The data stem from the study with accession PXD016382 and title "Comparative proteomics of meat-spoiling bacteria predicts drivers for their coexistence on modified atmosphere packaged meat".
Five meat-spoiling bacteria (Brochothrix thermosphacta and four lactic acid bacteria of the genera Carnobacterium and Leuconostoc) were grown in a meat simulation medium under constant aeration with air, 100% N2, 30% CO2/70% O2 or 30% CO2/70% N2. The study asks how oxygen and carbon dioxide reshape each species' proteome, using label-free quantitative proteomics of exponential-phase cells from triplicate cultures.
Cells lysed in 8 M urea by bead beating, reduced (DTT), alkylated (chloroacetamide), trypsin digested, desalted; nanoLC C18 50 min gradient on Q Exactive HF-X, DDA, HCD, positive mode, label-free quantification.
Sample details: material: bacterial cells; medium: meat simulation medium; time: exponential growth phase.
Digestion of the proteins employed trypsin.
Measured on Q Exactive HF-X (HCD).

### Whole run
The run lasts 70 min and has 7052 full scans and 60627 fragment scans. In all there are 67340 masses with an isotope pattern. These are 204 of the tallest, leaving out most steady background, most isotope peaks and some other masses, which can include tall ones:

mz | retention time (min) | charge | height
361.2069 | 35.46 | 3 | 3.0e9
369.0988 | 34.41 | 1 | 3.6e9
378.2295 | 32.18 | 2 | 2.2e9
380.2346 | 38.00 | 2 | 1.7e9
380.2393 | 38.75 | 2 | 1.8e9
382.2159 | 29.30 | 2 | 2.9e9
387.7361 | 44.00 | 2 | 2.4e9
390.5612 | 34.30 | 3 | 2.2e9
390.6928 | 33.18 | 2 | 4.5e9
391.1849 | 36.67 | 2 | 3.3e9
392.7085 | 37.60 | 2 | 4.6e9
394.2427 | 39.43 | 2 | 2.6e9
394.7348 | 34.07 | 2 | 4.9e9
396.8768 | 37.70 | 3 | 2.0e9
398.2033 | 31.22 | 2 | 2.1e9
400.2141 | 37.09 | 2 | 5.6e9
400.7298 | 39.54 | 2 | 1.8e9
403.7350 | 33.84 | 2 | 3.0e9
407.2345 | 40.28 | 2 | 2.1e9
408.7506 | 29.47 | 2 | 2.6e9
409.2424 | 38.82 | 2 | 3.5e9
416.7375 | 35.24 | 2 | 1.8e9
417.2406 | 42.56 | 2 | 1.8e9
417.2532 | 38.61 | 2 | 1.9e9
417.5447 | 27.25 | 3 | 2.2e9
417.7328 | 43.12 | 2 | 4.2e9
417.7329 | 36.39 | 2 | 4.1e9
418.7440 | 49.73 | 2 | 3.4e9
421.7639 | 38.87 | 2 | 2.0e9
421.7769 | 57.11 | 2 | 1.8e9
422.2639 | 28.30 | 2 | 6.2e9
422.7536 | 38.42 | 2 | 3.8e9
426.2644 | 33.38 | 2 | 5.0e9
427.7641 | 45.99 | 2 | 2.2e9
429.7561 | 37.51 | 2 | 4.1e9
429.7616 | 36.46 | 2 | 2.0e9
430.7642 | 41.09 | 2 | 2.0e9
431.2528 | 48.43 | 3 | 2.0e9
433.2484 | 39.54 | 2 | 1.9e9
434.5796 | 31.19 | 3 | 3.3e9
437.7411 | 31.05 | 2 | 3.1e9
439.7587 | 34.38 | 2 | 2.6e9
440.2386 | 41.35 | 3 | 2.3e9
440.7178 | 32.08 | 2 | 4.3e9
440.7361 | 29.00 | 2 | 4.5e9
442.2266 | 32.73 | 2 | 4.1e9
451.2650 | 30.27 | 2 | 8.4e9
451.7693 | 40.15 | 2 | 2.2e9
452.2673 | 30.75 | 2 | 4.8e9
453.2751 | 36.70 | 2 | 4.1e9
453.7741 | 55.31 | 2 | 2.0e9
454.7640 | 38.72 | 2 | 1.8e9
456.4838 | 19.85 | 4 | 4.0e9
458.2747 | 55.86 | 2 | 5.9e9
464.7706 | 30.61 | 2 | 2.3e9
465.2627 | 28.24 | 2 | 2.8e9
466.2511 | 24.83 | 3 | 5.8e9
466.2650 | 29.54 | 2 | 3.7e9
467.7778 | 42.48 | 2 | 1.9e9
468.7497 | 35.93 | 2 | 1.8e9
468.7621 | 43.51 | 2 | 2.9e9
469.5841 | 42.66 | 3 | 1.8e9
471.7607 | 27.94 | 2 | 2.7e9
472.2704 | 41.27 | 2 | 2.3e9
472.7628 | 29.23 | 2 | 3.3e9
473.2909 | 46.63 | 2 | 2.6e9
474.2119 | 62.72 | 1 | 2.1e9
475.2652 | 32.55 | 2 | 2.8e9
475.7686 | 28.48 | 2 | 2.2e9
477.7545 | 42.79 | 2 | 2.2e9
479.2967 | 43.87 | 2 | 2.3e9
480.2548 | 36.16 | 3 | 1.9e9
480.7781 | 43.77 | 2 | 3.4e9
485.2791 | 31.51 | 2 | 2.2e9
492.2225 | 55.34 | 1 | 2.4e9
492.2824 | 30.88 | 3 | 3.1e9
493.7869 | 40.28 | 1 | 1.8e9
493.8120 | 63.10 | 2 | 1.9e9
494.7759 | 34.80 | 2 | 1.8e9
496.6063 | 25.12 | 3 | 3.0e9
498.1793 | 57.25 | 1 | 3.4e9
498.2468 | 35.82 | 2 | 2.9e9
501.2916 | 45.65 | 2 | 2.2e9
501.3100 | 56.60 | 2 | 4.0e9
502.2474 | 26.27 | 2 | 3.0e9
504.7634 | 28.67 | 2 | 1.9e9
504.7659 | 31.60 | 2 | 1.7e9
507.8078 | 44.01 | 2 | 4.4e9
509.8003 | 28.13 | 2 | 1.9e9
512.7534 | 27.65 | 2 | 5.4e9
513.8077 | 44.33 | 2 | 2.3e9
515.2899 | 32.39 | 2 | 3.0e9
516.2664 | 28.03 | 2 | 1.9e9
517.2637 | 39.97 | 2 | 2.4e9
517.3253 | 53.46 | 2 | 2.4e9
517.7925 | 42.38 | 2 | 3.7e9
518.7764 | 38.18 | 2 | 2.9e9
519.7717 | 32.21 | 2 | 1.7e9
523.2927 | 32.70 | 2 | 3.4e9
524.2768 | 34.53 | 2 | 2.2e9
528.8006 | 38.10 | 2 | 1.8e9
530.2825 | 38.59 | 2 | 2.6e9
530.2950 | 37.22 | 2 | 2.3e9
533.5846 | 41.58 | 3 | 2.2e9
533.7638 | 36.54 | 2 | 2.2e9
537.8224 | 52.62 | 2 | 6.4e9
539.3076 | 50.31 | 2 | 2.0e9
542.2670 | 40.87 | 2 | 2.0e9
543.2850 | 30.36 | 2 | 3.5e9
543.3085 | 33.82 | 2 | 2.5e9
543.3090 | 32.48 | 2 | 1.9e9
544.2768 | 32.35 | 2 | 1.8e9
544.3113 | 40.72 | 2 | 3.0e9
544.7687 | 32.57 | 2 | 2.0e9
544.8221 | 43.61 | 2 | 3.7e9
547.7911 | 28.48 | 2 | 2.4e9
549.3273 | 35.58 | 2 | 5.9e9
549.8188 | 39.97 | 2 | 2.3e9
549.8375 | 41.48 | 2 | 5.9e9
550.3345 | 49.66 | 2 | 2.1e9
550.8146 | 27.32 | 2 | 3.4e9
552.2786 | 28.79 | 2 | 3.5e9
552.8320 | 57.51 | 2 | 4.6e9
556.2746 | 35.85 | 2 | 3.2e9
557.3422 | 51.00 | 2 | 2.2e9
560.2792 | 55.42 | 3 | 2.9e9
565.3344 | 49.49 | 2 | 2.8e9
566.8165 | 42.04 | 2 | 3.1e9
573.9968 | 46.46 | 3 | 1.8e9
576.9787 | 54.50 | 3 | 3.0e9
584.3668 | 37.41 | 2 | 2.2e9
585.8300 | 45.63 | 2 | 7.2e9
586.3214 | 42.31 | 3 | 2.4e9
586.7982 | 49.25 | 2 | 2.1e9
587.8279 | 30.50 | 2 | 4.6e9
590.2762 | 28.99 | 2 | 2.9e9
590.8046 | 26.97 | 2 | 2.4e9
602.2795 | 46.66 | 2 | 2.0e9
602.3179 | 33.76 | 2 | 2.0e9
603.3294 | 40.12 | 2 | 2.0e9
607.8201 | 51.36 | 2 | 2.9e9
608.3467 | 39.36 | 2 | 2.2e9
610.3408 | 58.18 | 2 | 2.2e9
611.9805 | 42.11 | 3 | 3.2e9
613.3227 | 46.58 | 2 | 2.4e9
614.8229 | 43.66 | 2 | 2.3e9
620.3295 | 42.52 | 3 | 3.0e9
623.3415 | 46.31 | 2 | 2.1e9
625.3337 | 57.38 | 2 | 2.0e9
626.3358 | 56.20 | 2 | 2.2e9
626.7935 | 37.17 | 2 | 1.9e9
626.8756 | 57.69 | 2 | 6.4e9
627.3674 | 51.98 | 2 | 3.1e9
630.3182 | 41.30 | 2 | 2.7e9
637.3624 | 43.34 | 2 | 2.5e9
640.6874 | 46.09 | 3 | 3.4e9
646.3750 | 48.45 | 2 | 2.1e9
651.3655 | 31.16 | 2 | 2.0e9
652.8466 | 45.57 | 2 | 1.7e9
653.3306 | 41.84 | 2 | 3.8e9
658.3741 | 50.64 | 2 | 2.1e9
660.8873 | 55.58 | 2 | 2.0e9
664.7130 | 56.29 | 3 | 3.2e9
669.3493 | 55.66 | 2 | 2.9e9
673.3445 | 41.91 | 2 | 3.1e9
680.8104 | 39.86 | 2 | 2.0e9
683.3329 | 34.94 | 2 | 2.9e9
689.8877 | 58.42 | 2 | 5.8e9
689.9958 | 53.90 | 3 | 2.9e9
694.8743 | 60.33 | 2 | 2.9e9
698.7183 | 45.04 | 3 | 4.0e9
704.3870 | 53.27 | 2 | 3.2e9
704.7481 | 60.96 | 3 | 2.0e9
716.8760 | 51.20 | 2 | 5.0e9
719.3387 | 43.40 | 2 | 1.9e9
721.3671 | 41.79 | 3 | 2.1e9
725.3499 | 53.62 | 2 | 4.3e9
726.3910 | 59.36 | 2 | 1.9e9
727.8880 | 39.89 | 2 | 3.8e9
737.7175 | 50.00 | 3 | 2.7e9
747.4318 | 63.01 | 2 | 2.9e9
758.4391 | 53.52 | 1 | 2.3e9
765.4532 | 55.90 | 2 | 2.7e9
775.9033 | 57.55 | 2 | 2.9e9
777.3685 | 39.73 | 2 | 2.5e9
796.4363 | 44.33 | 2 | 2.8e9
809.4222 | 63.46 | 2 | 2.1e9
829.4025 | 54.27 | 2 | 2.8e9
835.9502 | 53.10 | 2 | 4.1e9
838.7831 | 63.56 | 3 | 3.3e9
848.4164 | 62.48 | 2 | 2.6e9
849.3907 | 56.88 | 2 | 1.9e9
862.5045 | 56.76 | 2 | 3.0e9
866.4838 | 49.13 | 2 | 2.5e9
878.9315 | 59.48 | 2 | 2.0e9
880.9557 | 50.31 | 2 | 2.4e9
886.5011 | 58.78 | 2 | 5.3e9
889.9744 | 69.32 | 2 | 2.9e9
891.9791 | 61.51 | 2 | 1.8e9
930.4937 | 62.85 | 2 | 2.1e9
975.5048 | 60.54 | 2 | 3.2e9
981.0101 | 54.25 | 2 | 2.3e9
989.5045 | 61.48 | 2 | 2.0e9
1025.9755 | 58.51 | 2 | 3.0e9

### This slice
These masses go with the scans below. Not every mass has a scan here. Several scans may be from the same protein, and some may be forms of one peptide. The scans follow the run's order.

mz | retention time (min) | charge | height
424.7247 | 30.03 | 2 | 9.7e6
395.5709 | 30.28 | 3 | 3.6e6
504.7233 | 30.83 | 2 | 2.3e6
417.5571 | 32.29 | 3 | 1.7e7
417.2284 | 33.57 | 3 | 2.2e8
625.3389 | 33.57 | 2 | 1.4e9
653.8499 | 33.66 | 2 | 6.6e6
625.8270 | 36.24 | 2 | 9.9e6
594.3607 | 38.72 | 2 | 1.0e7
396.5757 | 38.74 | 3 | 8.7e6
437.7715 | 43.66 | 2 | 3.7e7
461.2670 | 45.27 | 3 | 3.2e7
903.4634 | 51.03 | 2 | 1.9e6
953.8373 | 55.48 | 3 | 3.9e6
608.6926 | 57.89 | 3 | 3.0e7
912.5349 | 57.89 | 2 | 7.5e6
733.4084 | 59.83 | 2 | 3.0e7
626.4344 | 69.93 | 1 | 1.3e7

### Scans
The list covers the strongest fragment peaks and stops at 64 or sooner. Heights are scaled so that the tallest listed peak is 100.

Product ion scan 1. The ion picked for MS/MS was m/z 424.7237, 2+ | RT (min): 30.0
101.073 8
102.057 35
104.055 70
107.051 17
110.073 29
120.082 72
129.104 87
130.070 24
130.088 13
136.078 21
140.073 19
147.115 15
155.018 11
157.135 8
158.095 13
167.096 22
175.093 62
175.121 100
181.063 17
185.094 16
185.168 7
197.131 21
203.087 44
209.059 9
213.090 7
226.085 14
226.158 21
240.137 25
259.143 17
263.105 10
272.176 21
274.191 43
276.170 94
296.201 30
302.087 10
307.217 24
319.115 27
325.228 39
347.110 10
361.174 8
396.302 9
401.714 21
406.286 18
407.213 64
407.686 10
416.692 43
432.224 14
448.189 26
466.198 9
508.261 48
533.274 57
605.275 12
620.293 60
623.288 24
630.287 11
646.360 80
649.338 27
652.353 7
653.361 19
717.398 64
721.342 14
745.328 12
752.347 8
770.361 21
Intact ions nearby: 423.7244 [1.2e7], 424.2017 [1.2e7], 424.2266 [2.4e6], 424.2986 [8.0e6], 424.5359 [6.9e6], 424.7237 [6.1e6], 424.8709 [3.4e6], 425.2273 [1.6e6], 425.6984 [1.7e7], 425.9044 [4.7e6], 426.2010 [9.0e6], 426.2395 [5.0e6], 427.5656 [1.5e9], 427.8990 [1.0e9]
Candidate peptides:
#1 MALTQER	firm, 99%
From: Small ribosomal subunit protein uS15 (rpsO, A0AB35G1N5)
Ions assigned: y1 = 175.121 | y3 = 432.224 | y4 = 533.274 | y5 = 646.360 | y6 = 717.398 | b2 = 203.087 | y1-NH3 = 158.095 | a2 = 175.093 | imm. Q = 101.073 | imm. E = 102.057 | imm. M = 104.055

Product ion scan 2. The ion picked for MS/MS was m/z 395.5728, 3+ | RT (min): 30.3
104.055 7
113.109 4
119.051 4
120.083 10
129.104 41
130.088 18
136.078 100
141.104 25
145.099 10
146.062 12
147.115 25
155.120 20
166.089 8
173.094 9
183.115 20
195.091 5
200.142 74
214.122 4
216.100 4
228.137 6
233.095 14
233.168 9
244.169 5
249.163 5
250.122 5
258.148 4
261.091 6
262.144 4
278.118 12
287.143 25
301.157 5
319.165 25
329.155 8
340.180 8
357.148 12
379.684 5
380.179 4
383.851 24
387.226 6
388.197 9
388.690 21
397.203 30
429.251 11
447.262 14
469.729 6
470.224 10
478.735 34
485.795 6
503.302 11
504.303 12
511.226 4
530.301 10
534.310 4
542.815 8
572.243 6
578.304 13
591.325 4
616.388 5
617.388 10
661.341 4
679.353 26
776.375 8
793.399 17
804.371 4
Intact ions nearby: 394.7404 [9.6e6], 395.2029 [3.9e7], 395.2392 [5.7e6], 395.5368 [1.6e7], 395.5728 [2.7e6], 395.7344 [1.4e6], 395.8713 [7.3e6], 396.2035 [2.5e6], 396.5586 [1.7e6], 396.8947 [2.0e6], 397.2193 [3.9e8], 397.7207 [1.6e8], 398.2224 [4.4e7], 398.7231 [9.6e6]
Candidate peptides: no peptide assigned

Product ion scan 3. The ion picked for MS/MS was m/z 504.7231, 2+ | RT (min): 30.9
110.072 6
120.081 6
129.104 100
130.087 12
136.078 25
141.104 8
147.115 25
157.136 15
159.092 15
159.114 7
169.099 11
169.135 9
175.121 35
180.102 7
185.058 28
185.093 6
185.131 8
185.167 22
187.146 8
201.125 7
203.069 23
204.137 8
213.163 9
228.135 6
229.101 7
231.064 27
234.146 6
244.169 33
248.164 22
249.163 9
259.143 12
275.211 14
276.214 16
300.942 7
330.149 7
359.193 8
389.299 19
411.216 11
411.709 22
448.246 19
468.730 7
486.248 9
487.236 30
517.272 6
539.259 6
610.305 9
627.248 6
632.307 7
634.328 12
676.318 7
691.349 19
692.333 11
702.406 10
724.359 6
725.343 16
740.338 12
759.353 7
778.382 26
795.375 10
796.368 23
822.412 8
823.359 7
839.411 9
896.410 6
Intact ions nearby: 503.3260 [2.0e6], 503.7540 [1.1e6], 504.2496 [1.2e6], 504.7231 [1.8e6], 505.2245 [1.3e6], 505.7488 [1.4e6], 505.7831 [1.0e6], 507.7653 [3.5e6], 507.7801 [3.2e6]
Candidate peptides:
#1 DDSGWAETK	firm, 99%
From: SDR family oxidoreductase (KII88_05950, A0AB35FZU9)
Ions assigned: y1 = 147.115 | y2 = 248.164 | y4 = 448.246 | y5 = 634.328 | y6 = 691.349 | y7 = 778.382 | b2 = 231.064 | y1-H2O = 129.104 | y1-NH3 = 130.087 | y3-H2O = 359.193 | a2 = 203.069 | imm. W = 159.092

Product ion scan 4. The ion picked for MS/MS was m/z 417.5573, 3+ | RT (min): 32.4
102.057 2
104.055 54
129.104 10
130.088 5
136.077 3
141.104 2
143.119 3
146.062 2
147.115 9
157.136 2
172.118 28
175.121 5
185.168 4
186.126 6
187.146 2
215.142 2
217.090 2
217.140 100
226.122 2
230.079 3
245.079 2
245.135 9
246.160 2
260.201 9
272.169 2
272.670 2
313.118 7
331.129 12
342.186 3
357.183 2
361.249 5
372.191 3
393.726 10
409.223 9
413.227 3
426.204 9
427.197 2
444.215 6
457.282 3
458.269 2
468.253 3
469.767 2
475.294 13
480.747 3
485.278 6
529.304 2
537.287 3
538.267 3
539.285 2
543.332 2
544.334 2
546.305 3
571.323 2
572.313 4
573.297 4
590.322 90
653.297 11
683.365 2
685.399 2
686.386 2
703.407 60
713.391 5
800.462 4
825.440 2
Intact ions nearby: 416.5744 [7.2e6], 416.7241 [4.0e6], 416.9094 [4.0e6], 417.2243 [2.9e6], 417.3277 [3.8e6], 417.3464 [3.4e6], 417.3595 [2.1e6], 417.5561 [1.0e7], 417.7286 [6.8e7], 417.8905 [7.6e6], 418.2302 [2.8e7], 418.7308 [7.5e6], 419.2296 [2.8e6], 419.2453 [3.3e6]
Candidate peptides:
#1 KNEIIN[+0.9840]EYAR	good, 90%
From: Small ribosomal subunit protein uS15 (rpsO, A0AB35G1N5)
Ions assigned: y1 = 175.121 | y2 = 246.160 | y3 = 409.223 | y4 = 538.267 | y5 = 653.297 | b3 = 372.191 | b4 = 485.278 | b6 = 713.391 | b2-NH3 = 226.122 | b4-NH3 = 468.253 | a4 = 457.282 | a6 = 685.399 | imm. E = 102.057 | imm. Y = 136.077

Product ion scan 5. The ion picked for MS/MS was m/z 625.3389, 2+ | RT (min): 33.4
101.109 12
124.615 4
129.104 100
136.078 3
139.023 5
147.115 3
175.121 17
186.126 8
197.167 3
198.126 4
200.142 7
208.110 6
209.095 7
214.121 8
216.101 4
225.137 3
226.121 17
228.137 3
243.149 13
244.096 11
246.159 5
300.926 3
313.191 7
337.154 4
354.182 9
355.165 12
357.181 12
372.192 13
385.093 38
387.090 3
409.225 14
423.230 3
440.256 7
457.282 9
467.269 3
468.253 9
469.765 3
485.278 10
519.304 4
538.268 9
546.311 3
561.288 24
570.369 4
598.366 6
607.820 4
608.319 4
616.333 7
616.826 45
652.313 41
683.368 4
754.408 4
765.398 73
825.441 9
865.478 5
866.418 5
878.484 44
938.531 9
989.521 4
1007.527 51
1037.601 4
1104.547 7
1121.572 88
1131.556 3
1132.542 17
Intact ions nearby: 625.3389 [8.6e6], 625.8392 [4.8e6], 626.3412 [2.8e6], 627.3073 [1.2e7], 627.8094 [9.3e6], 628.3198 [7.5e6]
Relative to scan 4, the neutral mass is about 0.99 Da lighter. Recurring here: that scan's b3, b4, y1, y2, y3 and y4. Moved by the same mass: that scan's y5 to 652.313.
Candidate peptides:
#1 KNEIINEYAR	firm, 99%
From: Small ribosomal subunit protein uS15 (rpsO, A0AB35G1N5)
Ions assigned: y1 = 175.121 | y2 = 246.159 | y3 = 409.225 | y4 = 538.268 | y5 = 652.313 | y6 = 765.398 | y7 = 878.484 | y8 = 1007.527 | y9 = 1121.572 | y9++ = 561.288 | b2 = 243.149 | b3 = 372.192 | b4 = 485.278 | b5 = 598.366 | y8-H2O = 989.521 | y9-NH3 = 1104.547 | b2-H2O = 225.137 | b2-NH3 = 226.121 | b3-H2O = 354.182 | b3-NH3 = 355.165 | b4-H2O = 467.269 | b4-NH3 = 468.253 | a1 = 101.109 | a4 = 457.282 | a5 = 570.369 | precursor-H2O++ = 616.333 | precursor-NH3++ = 616.826 | internal IN-CO = 200.142 | internal NE-CO = 216.101 | internal IN = 228.137 | internal NE = 244.096 | internal NEI = 357.181 | imm. Y = 136.078
Likely also present: NVVIAAHGNSLR, charge 2, m/z 625.86; its peaks: b2 = 214.121 | b3 = 313.191 | y6 = 683.368 | y7 = 754.408 | y8 = 825.441 | y9 = 938.531 | y10 = 1037.601

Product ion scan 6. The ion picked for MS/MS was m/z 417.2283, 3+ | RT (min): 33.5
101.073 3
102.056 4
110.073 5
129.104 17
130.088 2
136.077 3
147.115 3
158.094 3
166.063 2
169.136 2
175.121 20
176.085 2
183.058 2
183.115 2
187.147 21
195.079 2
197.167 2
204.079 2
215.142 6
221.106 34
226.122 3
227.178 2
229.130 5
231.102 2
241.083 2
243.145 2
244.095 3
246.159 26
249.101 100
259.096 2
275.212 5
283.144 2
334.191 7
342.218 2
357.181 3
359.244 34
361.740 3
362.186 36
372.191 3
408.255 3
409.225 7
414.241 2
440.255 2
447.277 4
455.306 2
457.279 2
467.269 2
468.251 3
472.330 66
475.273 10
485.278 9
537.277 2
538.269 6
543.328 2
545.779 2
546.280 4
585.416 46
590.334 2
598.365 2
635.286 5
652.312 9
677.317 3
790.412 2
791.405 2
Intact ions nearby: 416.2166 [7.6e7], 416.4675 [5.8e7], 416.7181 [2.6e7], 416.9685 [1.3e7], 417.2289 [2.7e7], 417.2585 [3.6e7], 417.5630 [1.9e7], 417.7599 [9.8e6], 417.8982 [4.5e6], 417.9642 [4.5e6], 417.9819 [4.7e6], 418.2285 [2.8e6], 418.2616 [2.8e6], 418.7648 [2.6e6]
Same neutral mass as scan 5, at another charge and at about the same time. The peaks in common include that scan's b3, b4, b5, y1, y2, y3, y4 and y5.
Candidate peptides:
#1 KNEIINEYAR	firm, 99%
From: Small ribosomal subunit protein uS15 (rpsO, A0AB35G1N5)
Ions assigned: y1 = 175.121 | y2 = 246.159 | y3 = 409.225 | y4 = 538.269 | y5 = 652.312 | b2 = 243.145 | b3 = 372.191 | b4 = 485.278 | b5 = 598.365 | y1-NH3 = 158.094 | y2-NH3 = 229.130 | y5-NH3 = 635.286 | b2-NH3 = 226.122 | b4-H2O = 467.269 | b4-NH3 = 468.251 | imm. E = 102.056 | imm. Y = 136.077

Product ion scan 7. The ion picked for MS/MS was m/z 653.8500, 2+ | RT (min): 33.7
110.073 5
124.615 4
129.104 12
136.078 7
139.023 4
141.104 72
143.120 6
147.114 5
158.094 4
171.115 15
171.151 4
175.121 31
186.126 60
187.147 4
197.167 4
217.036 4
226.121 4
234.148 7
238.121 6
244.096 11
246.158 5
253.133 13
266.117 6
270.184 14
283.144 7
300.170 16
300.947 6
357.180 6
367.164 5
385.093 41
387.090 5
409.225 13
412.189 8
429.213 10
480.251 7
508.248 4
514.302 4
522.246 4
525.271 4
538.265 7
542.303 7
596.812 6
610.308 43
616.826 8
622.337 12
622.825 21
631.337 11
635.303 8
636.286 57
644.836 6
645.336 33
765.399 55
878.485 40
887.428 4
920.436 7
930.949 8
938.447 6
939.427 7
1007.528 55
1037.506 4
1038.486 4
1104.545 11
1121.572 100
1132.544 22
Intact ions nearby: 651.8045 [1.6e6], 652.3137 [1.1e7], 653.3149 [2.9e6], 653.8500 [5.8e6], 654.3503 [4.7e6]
Compared with scan 5, the neutral mass is about 57.02 Da heavier. The peaks in common include scan 5's y1, y2, y3, y4, y6, y7, y8 and y9. Moved by the same mass: that scan's b2 to 300.170, b3 to 429.213, b4 to 542.303.
Candidate peptides:
#1 [+57.0215]-KNEIINEYAR	tentative, 60%
#2 K[+57.0215]NEIINEYAR	speculative, 30%
The fragments leave the site open.
From: Small ribosomal subunit protein uS15 (rpsO, A0AB35G1N5)
Ions assigned for the leading candidate: y1 = 175.121 | y2 = 246.158 | y3 = 409.225 | y4 = 538.265 | y6 = 765.399 | y7 = 878.485 | y8 = 1007.528 | y9 = 1121.572 | b1 = 186.126 | b2 = 300.170 | b3 = 429.213 | b4 = 542.303 | y1-NH3 = 158.094 | y9-NH3 = 1104.545 | b2-NH3 = 283.144 | b3-NH3 = 412.189 | b4-NH3 = 525.271 | a4 = 514.302 | precursor-NH3++ = 645.336 | internal NE = 244.096 | internal NEI = 357.180 | imm. Y = 136.078

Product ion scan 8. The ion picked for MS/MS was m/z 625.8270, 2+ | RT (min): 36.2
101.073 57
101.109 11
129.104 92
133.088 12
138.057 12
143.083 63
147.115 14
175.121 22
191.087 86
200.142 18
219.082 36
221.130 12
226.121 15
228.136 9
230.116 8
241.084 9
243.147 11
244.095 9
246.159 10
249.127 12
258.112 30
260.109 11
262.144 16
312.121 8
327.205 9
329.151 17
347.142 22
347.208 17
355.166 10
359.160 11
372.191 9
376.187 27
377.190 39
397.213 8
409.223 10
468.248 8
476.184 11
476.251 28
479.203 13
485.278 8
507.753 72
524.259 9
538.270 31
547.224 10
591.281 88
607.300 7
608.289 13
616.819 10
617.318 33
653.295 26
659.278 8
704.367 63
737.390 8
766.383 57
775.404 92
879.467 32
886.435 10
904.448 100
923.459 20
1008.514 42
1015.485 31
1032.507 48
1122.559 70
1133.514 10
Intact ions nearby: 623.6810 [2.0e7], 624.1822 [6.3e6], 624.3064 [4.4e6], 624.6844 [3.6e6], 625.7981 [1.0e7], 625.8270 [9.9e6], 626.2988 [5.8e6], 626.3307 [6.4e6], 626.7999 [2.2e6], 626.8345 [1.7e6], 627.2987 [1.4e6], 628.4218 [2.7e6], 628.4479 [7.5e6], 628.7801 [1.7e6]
The same neutral mass as scan 4, in a different charge state, but 4 min later. Shared peaks include that scan's b3, b4, y1, y2, y3, y4 and y5.
Candidate peptides:
#1 KNEIIN[+0.9840]EYAR	firm, 99%
From: Small ribosomal subunit protein uS15 (rpsO, A0AB35G1N5)
Ions assigned: y1 = 175.121 | y2 = 246.159 | y3 = 409.223 | y4 = 538.270 | y5 = 653.295 | y6 = 766.383 | y7 = 879.467 | y8 = 1008.514 | y9 = 1122.559 | b2 = 243.147 | b3 = 372.191 | b4 = 485.278 | b2-NH3 = 226.121 | b3-NH3 = 355.166 | b4-NH3 = 468.248 | a1 = 101.109 | precursor-H2O++ = 616.819 | precursor-NH3++ = 617.318

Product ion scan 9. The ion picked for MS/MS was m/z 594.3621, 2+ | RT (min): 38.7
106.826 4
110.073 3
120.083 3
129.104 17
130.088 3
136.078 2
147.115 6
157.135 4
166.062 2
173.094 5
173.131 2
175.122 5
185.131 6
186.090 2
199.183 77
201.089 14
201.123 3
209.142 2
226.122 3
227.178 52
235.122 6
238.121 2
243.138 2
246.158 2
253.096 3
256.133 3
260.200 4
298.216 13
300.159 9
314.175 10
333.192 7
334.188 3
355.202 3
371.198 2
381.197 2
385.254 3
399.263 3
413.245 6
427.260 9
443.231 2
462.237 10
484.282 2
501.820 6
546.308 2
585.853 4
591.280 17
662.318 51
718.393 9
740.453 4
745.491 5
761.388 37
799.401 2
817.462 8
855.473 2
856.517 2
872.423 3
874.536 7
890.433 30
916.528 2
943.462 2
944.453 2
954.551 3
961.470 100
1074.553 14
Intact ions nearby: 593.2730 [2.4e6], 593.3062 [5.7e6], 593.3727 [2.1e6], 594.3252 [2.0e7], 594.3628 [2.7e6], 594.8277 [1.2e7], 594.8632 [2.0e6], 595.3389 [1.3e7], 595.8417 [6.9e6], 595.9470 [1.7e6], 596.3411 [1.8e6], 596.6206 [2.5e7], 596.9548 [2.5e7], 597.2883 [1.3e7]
Candidate peptides:
#1 ANKETISAIIK	good, 90%
From: DsbA family protein (KII88_01260, A0AB35FX92)
Ions assigned: y1 = 147.115 | y2 = 260.200 | y7 = 745.491 | y8 = 874.536 | y9++ = 501.820 | b2 = 186.090 | b4 = 443.231 | y1-H2O = 129.104 | y1-NH3 = 130.088 | y8-H2O = 856.517 | precursor-NH3++ = 585.853
Likely also present: ILAEVAEESAR, charge 2, m/z 594.33; its peaks: y1 = 175.122 | b2 = 227.178 | y2 = 246.158 | b3 = 298.216 | y3 = 333.192 | b4 = 427.260 | y4 = 462.237 | y5 = 591.280 | y6 = 662.318 | y7 = 761.388 | y8 = 890.433 | y9 = 961.470 | y10 = 1074.553

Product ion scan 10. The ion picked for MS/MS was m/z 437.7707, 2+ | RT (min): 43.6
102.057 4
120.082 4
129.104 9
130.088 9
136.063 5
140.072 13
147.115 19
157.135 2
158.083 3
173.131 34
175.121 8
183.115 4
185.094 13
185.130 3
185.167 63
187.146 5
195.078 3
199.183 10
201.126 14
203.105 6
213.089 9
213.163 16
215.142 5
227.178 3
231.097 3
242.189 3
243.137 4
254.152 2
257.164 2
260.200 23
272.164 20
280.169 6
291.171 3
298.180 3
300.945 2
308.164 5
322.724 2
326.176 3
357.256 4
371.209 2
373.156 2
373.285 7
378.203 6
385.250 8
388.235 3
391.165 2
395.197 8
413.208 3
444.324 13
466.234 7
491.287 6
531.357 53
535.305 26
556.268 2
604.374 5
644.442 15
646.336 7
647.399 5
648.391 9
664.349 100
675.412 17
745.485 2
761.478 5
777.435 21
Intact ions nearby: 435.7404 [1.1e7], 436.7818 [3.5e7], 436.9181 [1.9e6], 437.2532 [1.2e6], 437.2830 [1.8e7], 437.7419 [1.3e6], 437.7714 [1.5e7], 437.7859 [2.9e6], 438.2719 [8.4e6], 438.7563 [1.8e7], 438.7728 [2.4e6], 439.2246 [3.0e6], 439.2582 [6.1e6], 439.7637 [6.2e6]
Compared with scan 9, the neutral mass is about 313.18 Da lighter. The peaks in common include that scan's y1, y2 and y7.
Candidate peptides:
#1 ETISAIIK	firm, 99%
From: DsbA family protein (KII88_01260, A0AB35FX92)
Ions assigned: y1 = 147.115 | y2 = 260.200 | y3 = 373.285 | y4 = 444.324 | y5 = 531.357 | y6 = 644.442 | y6++ = 322.724 | y7 = 745.485 | b2 = 231.097 | y1-H2O = 129.104 | y1-NH3 = 130.088 | y2-H2O = 242.189 | b2-H2O = 213.089 | b3-H2O = 326.176 | b4-H2O = 413.208 | a1 = 102.057 | a2 = 203.105 | internal ISA-H2O = 254.152 | internal ISA = 272.164 | internal ISAI = 385.250
Likely also present: VIEFNVR, charge 2, m/z 438.76; its peaks: y1 = 175.121 | b2 = 213.163 | y3 = 388.235 | y4 = 535.305 | y5 = 664.349 | y6 = 777.435

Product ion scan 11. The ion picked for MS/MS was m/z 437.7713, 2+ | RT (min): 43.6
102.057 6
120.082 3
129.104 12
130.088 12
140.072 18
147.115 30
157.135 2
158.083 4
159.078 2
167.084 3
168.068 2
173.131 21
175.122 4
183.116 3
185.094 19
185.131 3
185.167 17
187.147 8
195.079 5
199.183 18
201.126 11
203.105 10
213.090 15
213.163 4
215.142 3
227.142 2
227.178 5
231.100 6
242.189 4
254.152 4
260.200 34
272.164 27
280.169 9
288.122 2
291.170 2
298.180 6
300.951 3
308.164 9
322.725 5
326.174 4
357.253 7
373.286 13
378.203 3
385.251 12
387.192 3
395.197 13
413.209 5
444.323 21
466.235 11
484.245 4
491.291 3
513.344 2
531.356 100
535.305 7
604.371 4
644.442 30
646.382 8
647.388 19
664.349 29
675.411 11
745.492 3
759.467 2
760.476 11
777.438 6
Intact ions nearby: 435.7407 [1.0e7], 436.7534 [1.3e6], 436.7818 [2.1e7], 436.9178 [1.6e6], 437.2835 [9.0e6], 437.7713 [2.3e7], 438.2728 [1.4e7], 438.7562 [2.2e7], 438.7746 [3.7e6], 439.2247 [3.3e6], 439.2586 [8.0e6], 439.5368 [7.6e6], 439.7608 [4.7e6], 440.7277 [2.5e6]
Same precursor as scan 10 and at about the same time. The peaks in common include scan 10's y1, y2, y3, y4, y5, y6, y6++ and y7.
Candidate peptides:
#1 ETISAIIK	firm, 99%
From: DsbA family protein (KII88_01260, A0AB35FX92)
Ions assigned: y1 = 147.115 | y2 = 260.200 | y3 = 373.286 | y4 = 444.323 | y5 = 531.356 | y6 = 644.442 | y6++ = 322.725 | y7 = 745.492 | b2 = 231.100 | y1-H2O = 129.104 | y1-NH3 = 130.088 | y2-H2O = 242.189 | y5-H2O = 513.344 | b2-H2O = 213.090 | b3-H2O = 326.174 | b4-H2O = 413.209 | b5-H2O = 484.245 | a1 = 102.057 | a2 = 203.105 | internal AI-CO = 157.135 | internal SA = 159.078 | internal IS-CO = 173.131 | internal IS-H2O = 183.116 | internal AI = 185.131 | internal TI-CO = 187.147 | internal II-CO = 199.183 | internal IS = 201.126 | internal TI = 215.142 | internal II = 227.178 | internal ISA-H2O = 254.152 | internal ISA = 272.164 | internal ISAI = 385.251

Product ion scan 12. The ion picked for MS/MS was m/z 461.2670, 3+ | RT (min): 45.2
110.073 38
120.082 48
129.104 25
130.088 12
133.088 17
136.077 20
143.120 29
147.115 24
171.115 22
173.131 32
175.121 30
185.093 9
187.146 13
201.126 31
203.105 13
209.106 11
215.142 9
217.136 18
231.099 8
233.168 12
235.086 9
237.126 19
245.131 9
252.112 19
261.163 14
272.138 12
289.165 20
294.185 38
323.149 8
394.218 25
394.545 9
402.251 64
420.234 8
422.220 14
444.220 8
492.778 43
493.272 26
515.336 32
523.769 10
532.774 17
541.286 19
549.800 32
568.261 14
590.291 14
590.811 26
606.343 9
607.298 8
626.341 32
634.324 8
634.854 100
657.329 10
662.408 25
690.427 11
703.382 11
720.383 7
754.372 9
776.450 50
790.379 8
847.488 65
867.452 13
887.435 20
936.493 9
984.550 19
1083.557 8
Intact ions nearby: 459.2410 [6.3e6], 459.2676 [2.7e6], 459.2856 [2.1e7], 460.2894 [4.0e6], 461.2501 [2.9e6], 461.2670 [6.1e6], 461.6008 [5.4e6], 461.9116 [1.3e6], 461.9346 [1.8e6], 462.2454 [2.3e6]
Candidate peptides:
#1 IGINHANFLINR	firm, 99%
From: DsbA family protein (KII88_01260, A0AB35FX92)
Ions assigned: y1 = 175.121 | y2 = 289.165 | y3 = 402.251 | y4 = 515.336 | y5 = 662.408 | y6 = 776.450 | y7 = 847.488 | y8 = 984.550 | y8++ = 492.778 | y9++ = 549.800 | y11++ = 634.854 | b2 = 171.115 | b6 = 606.343 | b7 = 720.383 | b8 = 867.452 | y2-NH3 = 272.138 | y9-NH3++ = 541.286 | y11-NH3++ = 626.341 | a2 = 143.120 | internal HA = 209.106 | internal FL-CO = 233.168 | internal NH = 252.112 | internal FL = 261.163 | internal NHA = 323.149 | internal GINH = 422.220 | imm. H = 110.073 | imm. F = 120.082

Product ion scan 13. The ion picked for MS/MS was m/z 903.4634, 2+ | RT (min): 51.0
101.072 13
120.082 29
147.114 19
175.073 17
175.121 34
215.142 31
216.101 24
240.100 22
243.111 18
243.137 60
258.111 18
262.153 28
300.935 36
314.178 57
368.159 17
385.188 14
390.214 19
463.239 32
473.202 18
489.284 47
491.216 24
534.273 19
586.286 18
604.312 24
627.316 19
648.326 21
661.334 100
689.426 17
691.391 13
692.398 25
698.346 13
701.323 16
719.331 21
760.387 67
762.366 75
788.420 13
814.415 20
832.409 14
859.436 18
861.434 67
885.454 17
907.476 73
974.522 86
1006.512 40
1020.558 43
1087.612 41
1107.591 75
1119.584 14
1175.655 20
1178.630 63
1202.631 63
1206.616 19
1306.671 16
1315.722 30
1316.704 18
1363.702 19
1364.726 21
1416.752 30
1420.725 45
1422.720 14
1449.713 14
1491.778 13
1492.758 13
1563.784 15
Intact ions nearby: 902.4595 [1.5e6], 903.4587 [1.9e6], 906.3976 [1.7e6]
Candidate peptides:
#1 SSSQTLDILVNNAGMQK	good, 90%
From: SDR family oxidoreductase (KII88_05950, A0AB35FZU9)
Ions assigned: y1 = 147.114 | y4 = 463.239 | y5 = 534.273 | y6 = 648.326 | y7 = 762.366 | y8 = 861.434 | y9 = 974.522 | y10 = 1087.612 | y11 = 1202.631 | y12 = 1315.722 | y13 = 1416.752 | b2 = 175.073 | b5 = 491.216 | b7 = 719.331 | b8 = 832.409 | b5-H2O = 473.202 | b6-H2O = 586.286 | b7-H2O = 701.323 | internal NAG = 243.111 | imm. Q = 101.072
Likely also present: IEAAGGQASLFVGDVQSR, charge 2, m/z 902.97; its peaks: y1 = 175.121 | b2 = 243.137 | y2 = 262.153 | y3 = 390.214 | y4 = 489.284 | y5 = 604.312 | b7 = 627.316 | y6 = 661.334 | y8 = 907.476 | y9 = 1020.558 | y10 = 1107.591 | y11 = 1178.630 | y14 = 1420.725 | y15 = 1491.778

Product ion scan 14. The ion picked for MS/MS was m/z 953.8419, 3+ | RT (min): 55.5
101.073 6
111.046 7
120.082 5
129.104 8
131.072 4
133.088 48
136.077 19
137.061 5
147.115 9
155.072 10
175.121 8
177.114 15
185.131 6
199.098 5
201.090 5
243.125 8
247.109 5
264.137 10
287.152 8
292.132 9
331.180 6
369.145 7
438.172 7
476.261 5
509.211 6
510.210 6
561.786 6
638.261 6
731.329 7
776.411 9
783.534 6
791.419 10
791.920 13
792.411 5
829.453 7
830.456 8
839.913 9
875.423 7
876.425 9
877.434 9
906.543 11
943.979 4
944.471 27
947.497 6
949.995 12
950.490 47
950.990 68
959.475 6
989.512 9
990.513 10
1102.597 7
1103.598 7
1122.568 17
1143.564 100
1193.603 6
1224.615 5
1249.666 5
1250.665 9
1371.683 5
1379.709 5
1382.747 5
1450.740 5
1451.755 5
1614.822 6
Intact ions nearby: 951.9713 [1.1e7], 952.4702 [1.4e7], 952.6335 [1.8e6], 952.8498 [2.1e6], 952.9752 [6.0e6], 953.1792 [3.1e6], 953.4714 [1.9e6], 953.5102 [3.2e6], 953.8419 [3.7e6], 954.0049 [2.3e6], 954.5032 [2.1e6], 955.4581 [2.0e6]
Candidate peptides:
#1 AYADALAVHNIQVNAIAPGYIDTPMTK isolated at M+2	tentative, 60%
From: SDR family oxidoreductase (KII88_05950, A0AB35FZU9), if the peptide is right
Ions assigned: y1 = 147.115 | y4 = 476.261 | y10 = 1122.568 | y10++ = 561.786 | y11 = 1193.603 | b15++ = 776.411 | y1-H2O = 129.104 | precursor-NH3+++ = 947.497 | imm. Q = 101.073 | imm. Y = 136.077

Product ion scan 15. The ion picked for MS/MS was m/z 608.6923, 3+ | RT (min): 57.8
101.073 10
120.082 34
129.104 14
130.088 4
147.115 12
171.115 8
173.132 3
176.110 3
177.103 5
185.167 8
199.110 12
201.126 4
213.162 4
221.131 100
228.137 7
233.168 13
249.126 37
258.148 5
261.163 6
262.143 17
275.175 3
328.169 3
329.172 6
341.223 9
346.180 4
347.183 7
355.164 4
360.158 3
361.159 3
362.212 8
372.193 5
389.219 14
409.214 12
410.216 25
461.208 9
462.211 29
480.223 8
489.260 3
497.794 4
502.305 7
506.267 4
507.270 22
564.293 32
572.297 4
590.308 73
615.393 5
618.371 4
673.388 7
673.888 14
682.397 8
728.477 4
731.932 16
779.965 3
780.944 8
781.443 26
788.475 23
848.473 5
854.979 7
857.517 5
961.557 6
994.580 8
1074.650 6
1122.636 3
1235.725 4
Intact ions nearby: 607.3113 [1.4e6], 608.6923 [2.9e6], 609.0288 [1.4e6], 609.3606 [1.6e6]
Candidate peptides:
#1 TFLVQLQHELLINQK	firm, 99%
From: DsbA family protein (KII88_01260, A0AB35FX92)
Ions assigned: y1 = 147.115 | y2 = 275.175 | y3 = 389.219 | y4 = 502.305 | y5 = 615.393 | y6 = 728.477 | y7 = 857.517 | y8 = 994.580 | y8++ = 497.794 | y9 = 1122.636 | y10 = 1235.725 | y10++ = 618.371 | y11++ = 682.397 | y12++ = 731.932 | y13++ = 788.475 | b2 = 249.126 | b3 = 362.212 | y1-H2O = 129.104 | y1-NH3 = 130.088 | y2-NH3 = 258.148 | y3-NH3 = 372.193 | y11-H2O++ = 673.388 | y11-NH3++ = 673.888 | y13-NH3++ = 779.965 | a2 = 221.131 | internal LV-CO = 185.167 | internal LV = 213.162 | internal VQ = 228.137 | internal FL-CO = 233.168 | internal FL = 261.163 | internal LVQ = 341.223 | internal QLQH = 507.270 | imm. Q = 101.073 | imm. F = 120.082

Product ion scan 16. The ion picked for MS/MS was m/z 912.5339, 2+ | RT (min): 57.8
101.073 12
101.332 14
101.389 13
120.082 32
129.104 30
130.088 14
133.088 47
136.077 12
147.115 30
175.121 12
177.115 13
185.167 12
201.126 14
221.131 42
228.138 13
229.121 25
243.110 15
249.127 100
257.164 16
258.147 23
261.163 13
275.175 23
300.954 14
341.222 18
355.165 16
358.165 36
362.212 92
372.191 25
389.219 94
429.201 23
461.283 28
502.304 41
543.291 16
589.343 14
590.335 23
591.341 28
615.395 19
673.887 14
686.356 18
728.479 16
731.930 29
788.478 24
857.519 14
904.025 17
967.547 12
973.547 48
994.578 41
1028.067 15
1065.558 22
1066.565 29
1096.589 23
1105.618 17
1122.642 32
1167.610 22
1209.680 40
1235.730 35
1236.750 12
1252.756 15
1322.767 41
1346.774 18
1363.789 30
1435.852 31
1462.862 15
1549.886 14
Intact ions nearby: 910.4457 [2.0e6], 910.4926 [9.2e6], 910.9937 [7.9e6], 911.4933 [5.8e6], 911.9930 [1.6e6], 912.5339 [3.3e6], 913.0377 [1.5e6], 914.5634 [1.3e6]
Same neutral mass as scan 15, at another charge and at about the same time. Shared peaks include scan 15's y5, y6, y7, y8, y9, y10, y12++ and y13++.
Candidate peptides:
#1 TFLVQLQHELLINQK	firm, 99%
From: DsbA family protein (KII88_01260, A0AB35FX92)
Ions assigned: y1 = 147.115 | y2 = 275.175 | y3 = 389.219 | y4 = 502.304 | y5 = 615.395 | y6 = 728.479 | y7 = 857.519 | y8 = 994.578 | y9 = 1122.642 | y10 = 1235.730 | y11 = 1363.789 | y12 = 1462.862 | y12++ = 731.930 | y13++ = 788.478 | b2 = 249.127 | b3 = 362.212 | b4 = 461.283 | b5 = 589.343 | b8 = 967.547 | b9 = 1096.589 | b10 = 1209.680 | b11 = 1322.767 | b12 = 1435.852 | b13 = 1549.886 | y1-H2O = 129.104 | y1-NH3 = 130.088 | y2-H2O = 257.164 | y2-NH3 = 258.147 | y3-NH3 = 372.191 | y9-NH3 = 1105.618 | y11-NH3 = 1346.774 | y11-NH3++ = 673.887 | a2 = 221.131 | precursor-NH3++ = 904.025 | internal VQ = 228.138 | internal NQ = 243.110 | internal FL = 261.163 | internal LVQ = 341.222 | imm. Q = 101.073 | imm. F = 120.082

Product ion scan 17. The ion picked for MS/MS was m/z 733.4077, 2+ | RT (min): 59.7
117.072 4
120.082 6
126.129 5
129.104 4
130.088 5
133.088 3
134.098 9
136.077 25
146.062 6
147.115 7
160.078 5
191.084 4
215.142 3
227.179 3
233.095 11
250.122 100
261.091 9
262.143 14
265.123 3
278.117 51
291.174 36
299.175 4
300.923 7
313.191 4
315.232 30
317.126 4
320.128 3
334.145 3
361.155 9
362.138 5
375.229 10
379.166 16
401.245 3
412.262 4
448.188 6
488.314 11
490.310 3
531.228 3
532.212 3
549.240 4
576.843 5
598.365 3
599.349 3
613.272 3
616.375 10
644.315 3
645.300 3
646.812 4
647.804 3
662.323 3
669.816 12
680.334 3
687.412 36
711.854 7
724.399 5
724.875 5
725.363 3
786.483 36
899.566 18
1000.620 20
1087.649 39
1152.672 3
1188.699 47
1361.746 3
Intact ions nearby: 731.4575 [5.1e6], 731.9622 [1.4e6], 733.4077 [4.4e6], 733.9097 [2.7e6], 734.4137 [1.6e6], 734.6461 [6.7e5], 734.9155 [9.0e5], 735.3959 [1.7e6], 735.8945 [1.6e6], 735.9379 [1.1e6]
Candidate peptides:
#1 NYTSTLVAQLLDK	firm, 99%
From: DsbA family protein (KII88_01260, A0AB35FX92)
Ions assigned: y1 = 147.115 | y2 = 262.143 | y3 = 375.229 | y4 = 488.314 | y5 = 616.375 | y6 = 687.412 | y7 = 786.483 | y8 = 899.566 | y9 = 1000.620 | y10 = 1087.649 | y11 = 1188.699 | b2 = 278.117 | b3 = 379.166 | b6 = 680.334 | y1-H2O = 129.104 | y1-NH3 = 130.088 | y5-H2O = 598.365 | y5-NH3 = 599.349 | b2-NH3 = 261.091 | b3-H2O = 361.155 | b3-NH3 = 362.138 | b4-H2O = 448.188 | b5-H2O = 549.240 | b6-H2O = 662.323 | a2 = 250.122 | precursor-H2O++ = 724.399 | internal TL = 215.142 | internal LL = 227.179 | internal YT = 265.123 | internal VAQ = 299.175 | internal AQL = 313.191 | internal STLV = 401.245 | internal LVAQ = 412.262 | imm. Y = 136.077

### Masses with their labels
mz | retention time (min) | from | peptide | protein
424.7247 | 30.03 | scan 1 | MALTQER | rpsO
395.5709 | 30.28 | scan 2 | unknown | -
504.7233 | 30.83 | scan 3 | DDSGWAETK | SDR family oxidoreductase (A0AB35FZU9)
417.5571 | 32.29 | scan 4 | KNEIIN[+0.9840]EYAR | rpsO
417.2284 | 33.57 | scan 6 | KNEIINEYAR | rpsO
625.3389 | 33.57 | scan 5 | KNEIINEYAR | rpsO
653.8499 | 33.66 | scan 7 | [+57.0215]-KNEIINEYAR (site uncertain) | rpsO
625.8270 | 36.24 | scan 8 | KNEIIN[+0.9840]EYAR | rpsO
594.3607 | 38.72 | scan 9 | ANKETISAIIK | DsbA family protein (A0AB35FX92)
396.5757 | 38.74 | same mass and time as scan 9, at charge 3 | ANKETISAIIK | DsbA family protein (A0AB35FX92)
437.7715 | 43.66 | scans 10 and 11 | ETISAIIK | DsbA family protein (A0AB35FX92)
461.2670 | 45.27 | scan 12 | IGINHANFLINR | DsbA family protein (A0AB35FX92)
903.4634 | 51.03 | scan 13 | SSSQTLDILVNNAGMQK | SDR family oxidoreductase (A0AB35FZU9)
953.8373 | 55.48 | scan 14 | AYADALAVHNIQVNAIAPGYIDTPMTK isolated at M+2 (uncertain) | SDR family oxidoreductase (A0AB35FZU9), if the peptide is right
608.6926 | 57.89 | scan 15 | TFLVQLQHELLINQK | DsbA family protein (A0AB35FX92)
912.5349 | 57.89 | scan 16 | TFLVQLQHELLINQK | DsbA family protein (A0AB35FX92)
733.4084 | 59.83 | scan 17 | NYTSTLVAQLLDK | DsbA family protein (A0AB35FX92)
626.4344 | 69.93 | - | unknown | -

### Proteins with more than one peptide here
- Scans 1, 4, 5, 6, 7 and 8: 2 peptides of Small ribosomal subunit protein uS15 (rpsO, A0AB35G1N5). These scans cover residues 1-17 of its 89 residues.
- Scans 3 and 13: 2 peptides of SDR family oxidoreductase (KII88_05950, A0AB35FZU9). These scans cover residues 48-56 and 88-104 of its 259 residues. Scan 14 may belong here too.
- Scans 9, 10, 11, 12, 15, 16 and 17: 5 peptides of DsbA family protein (KII88_01260, A0AB35FX92). These scans cover residues 89-139 of its 202 residues.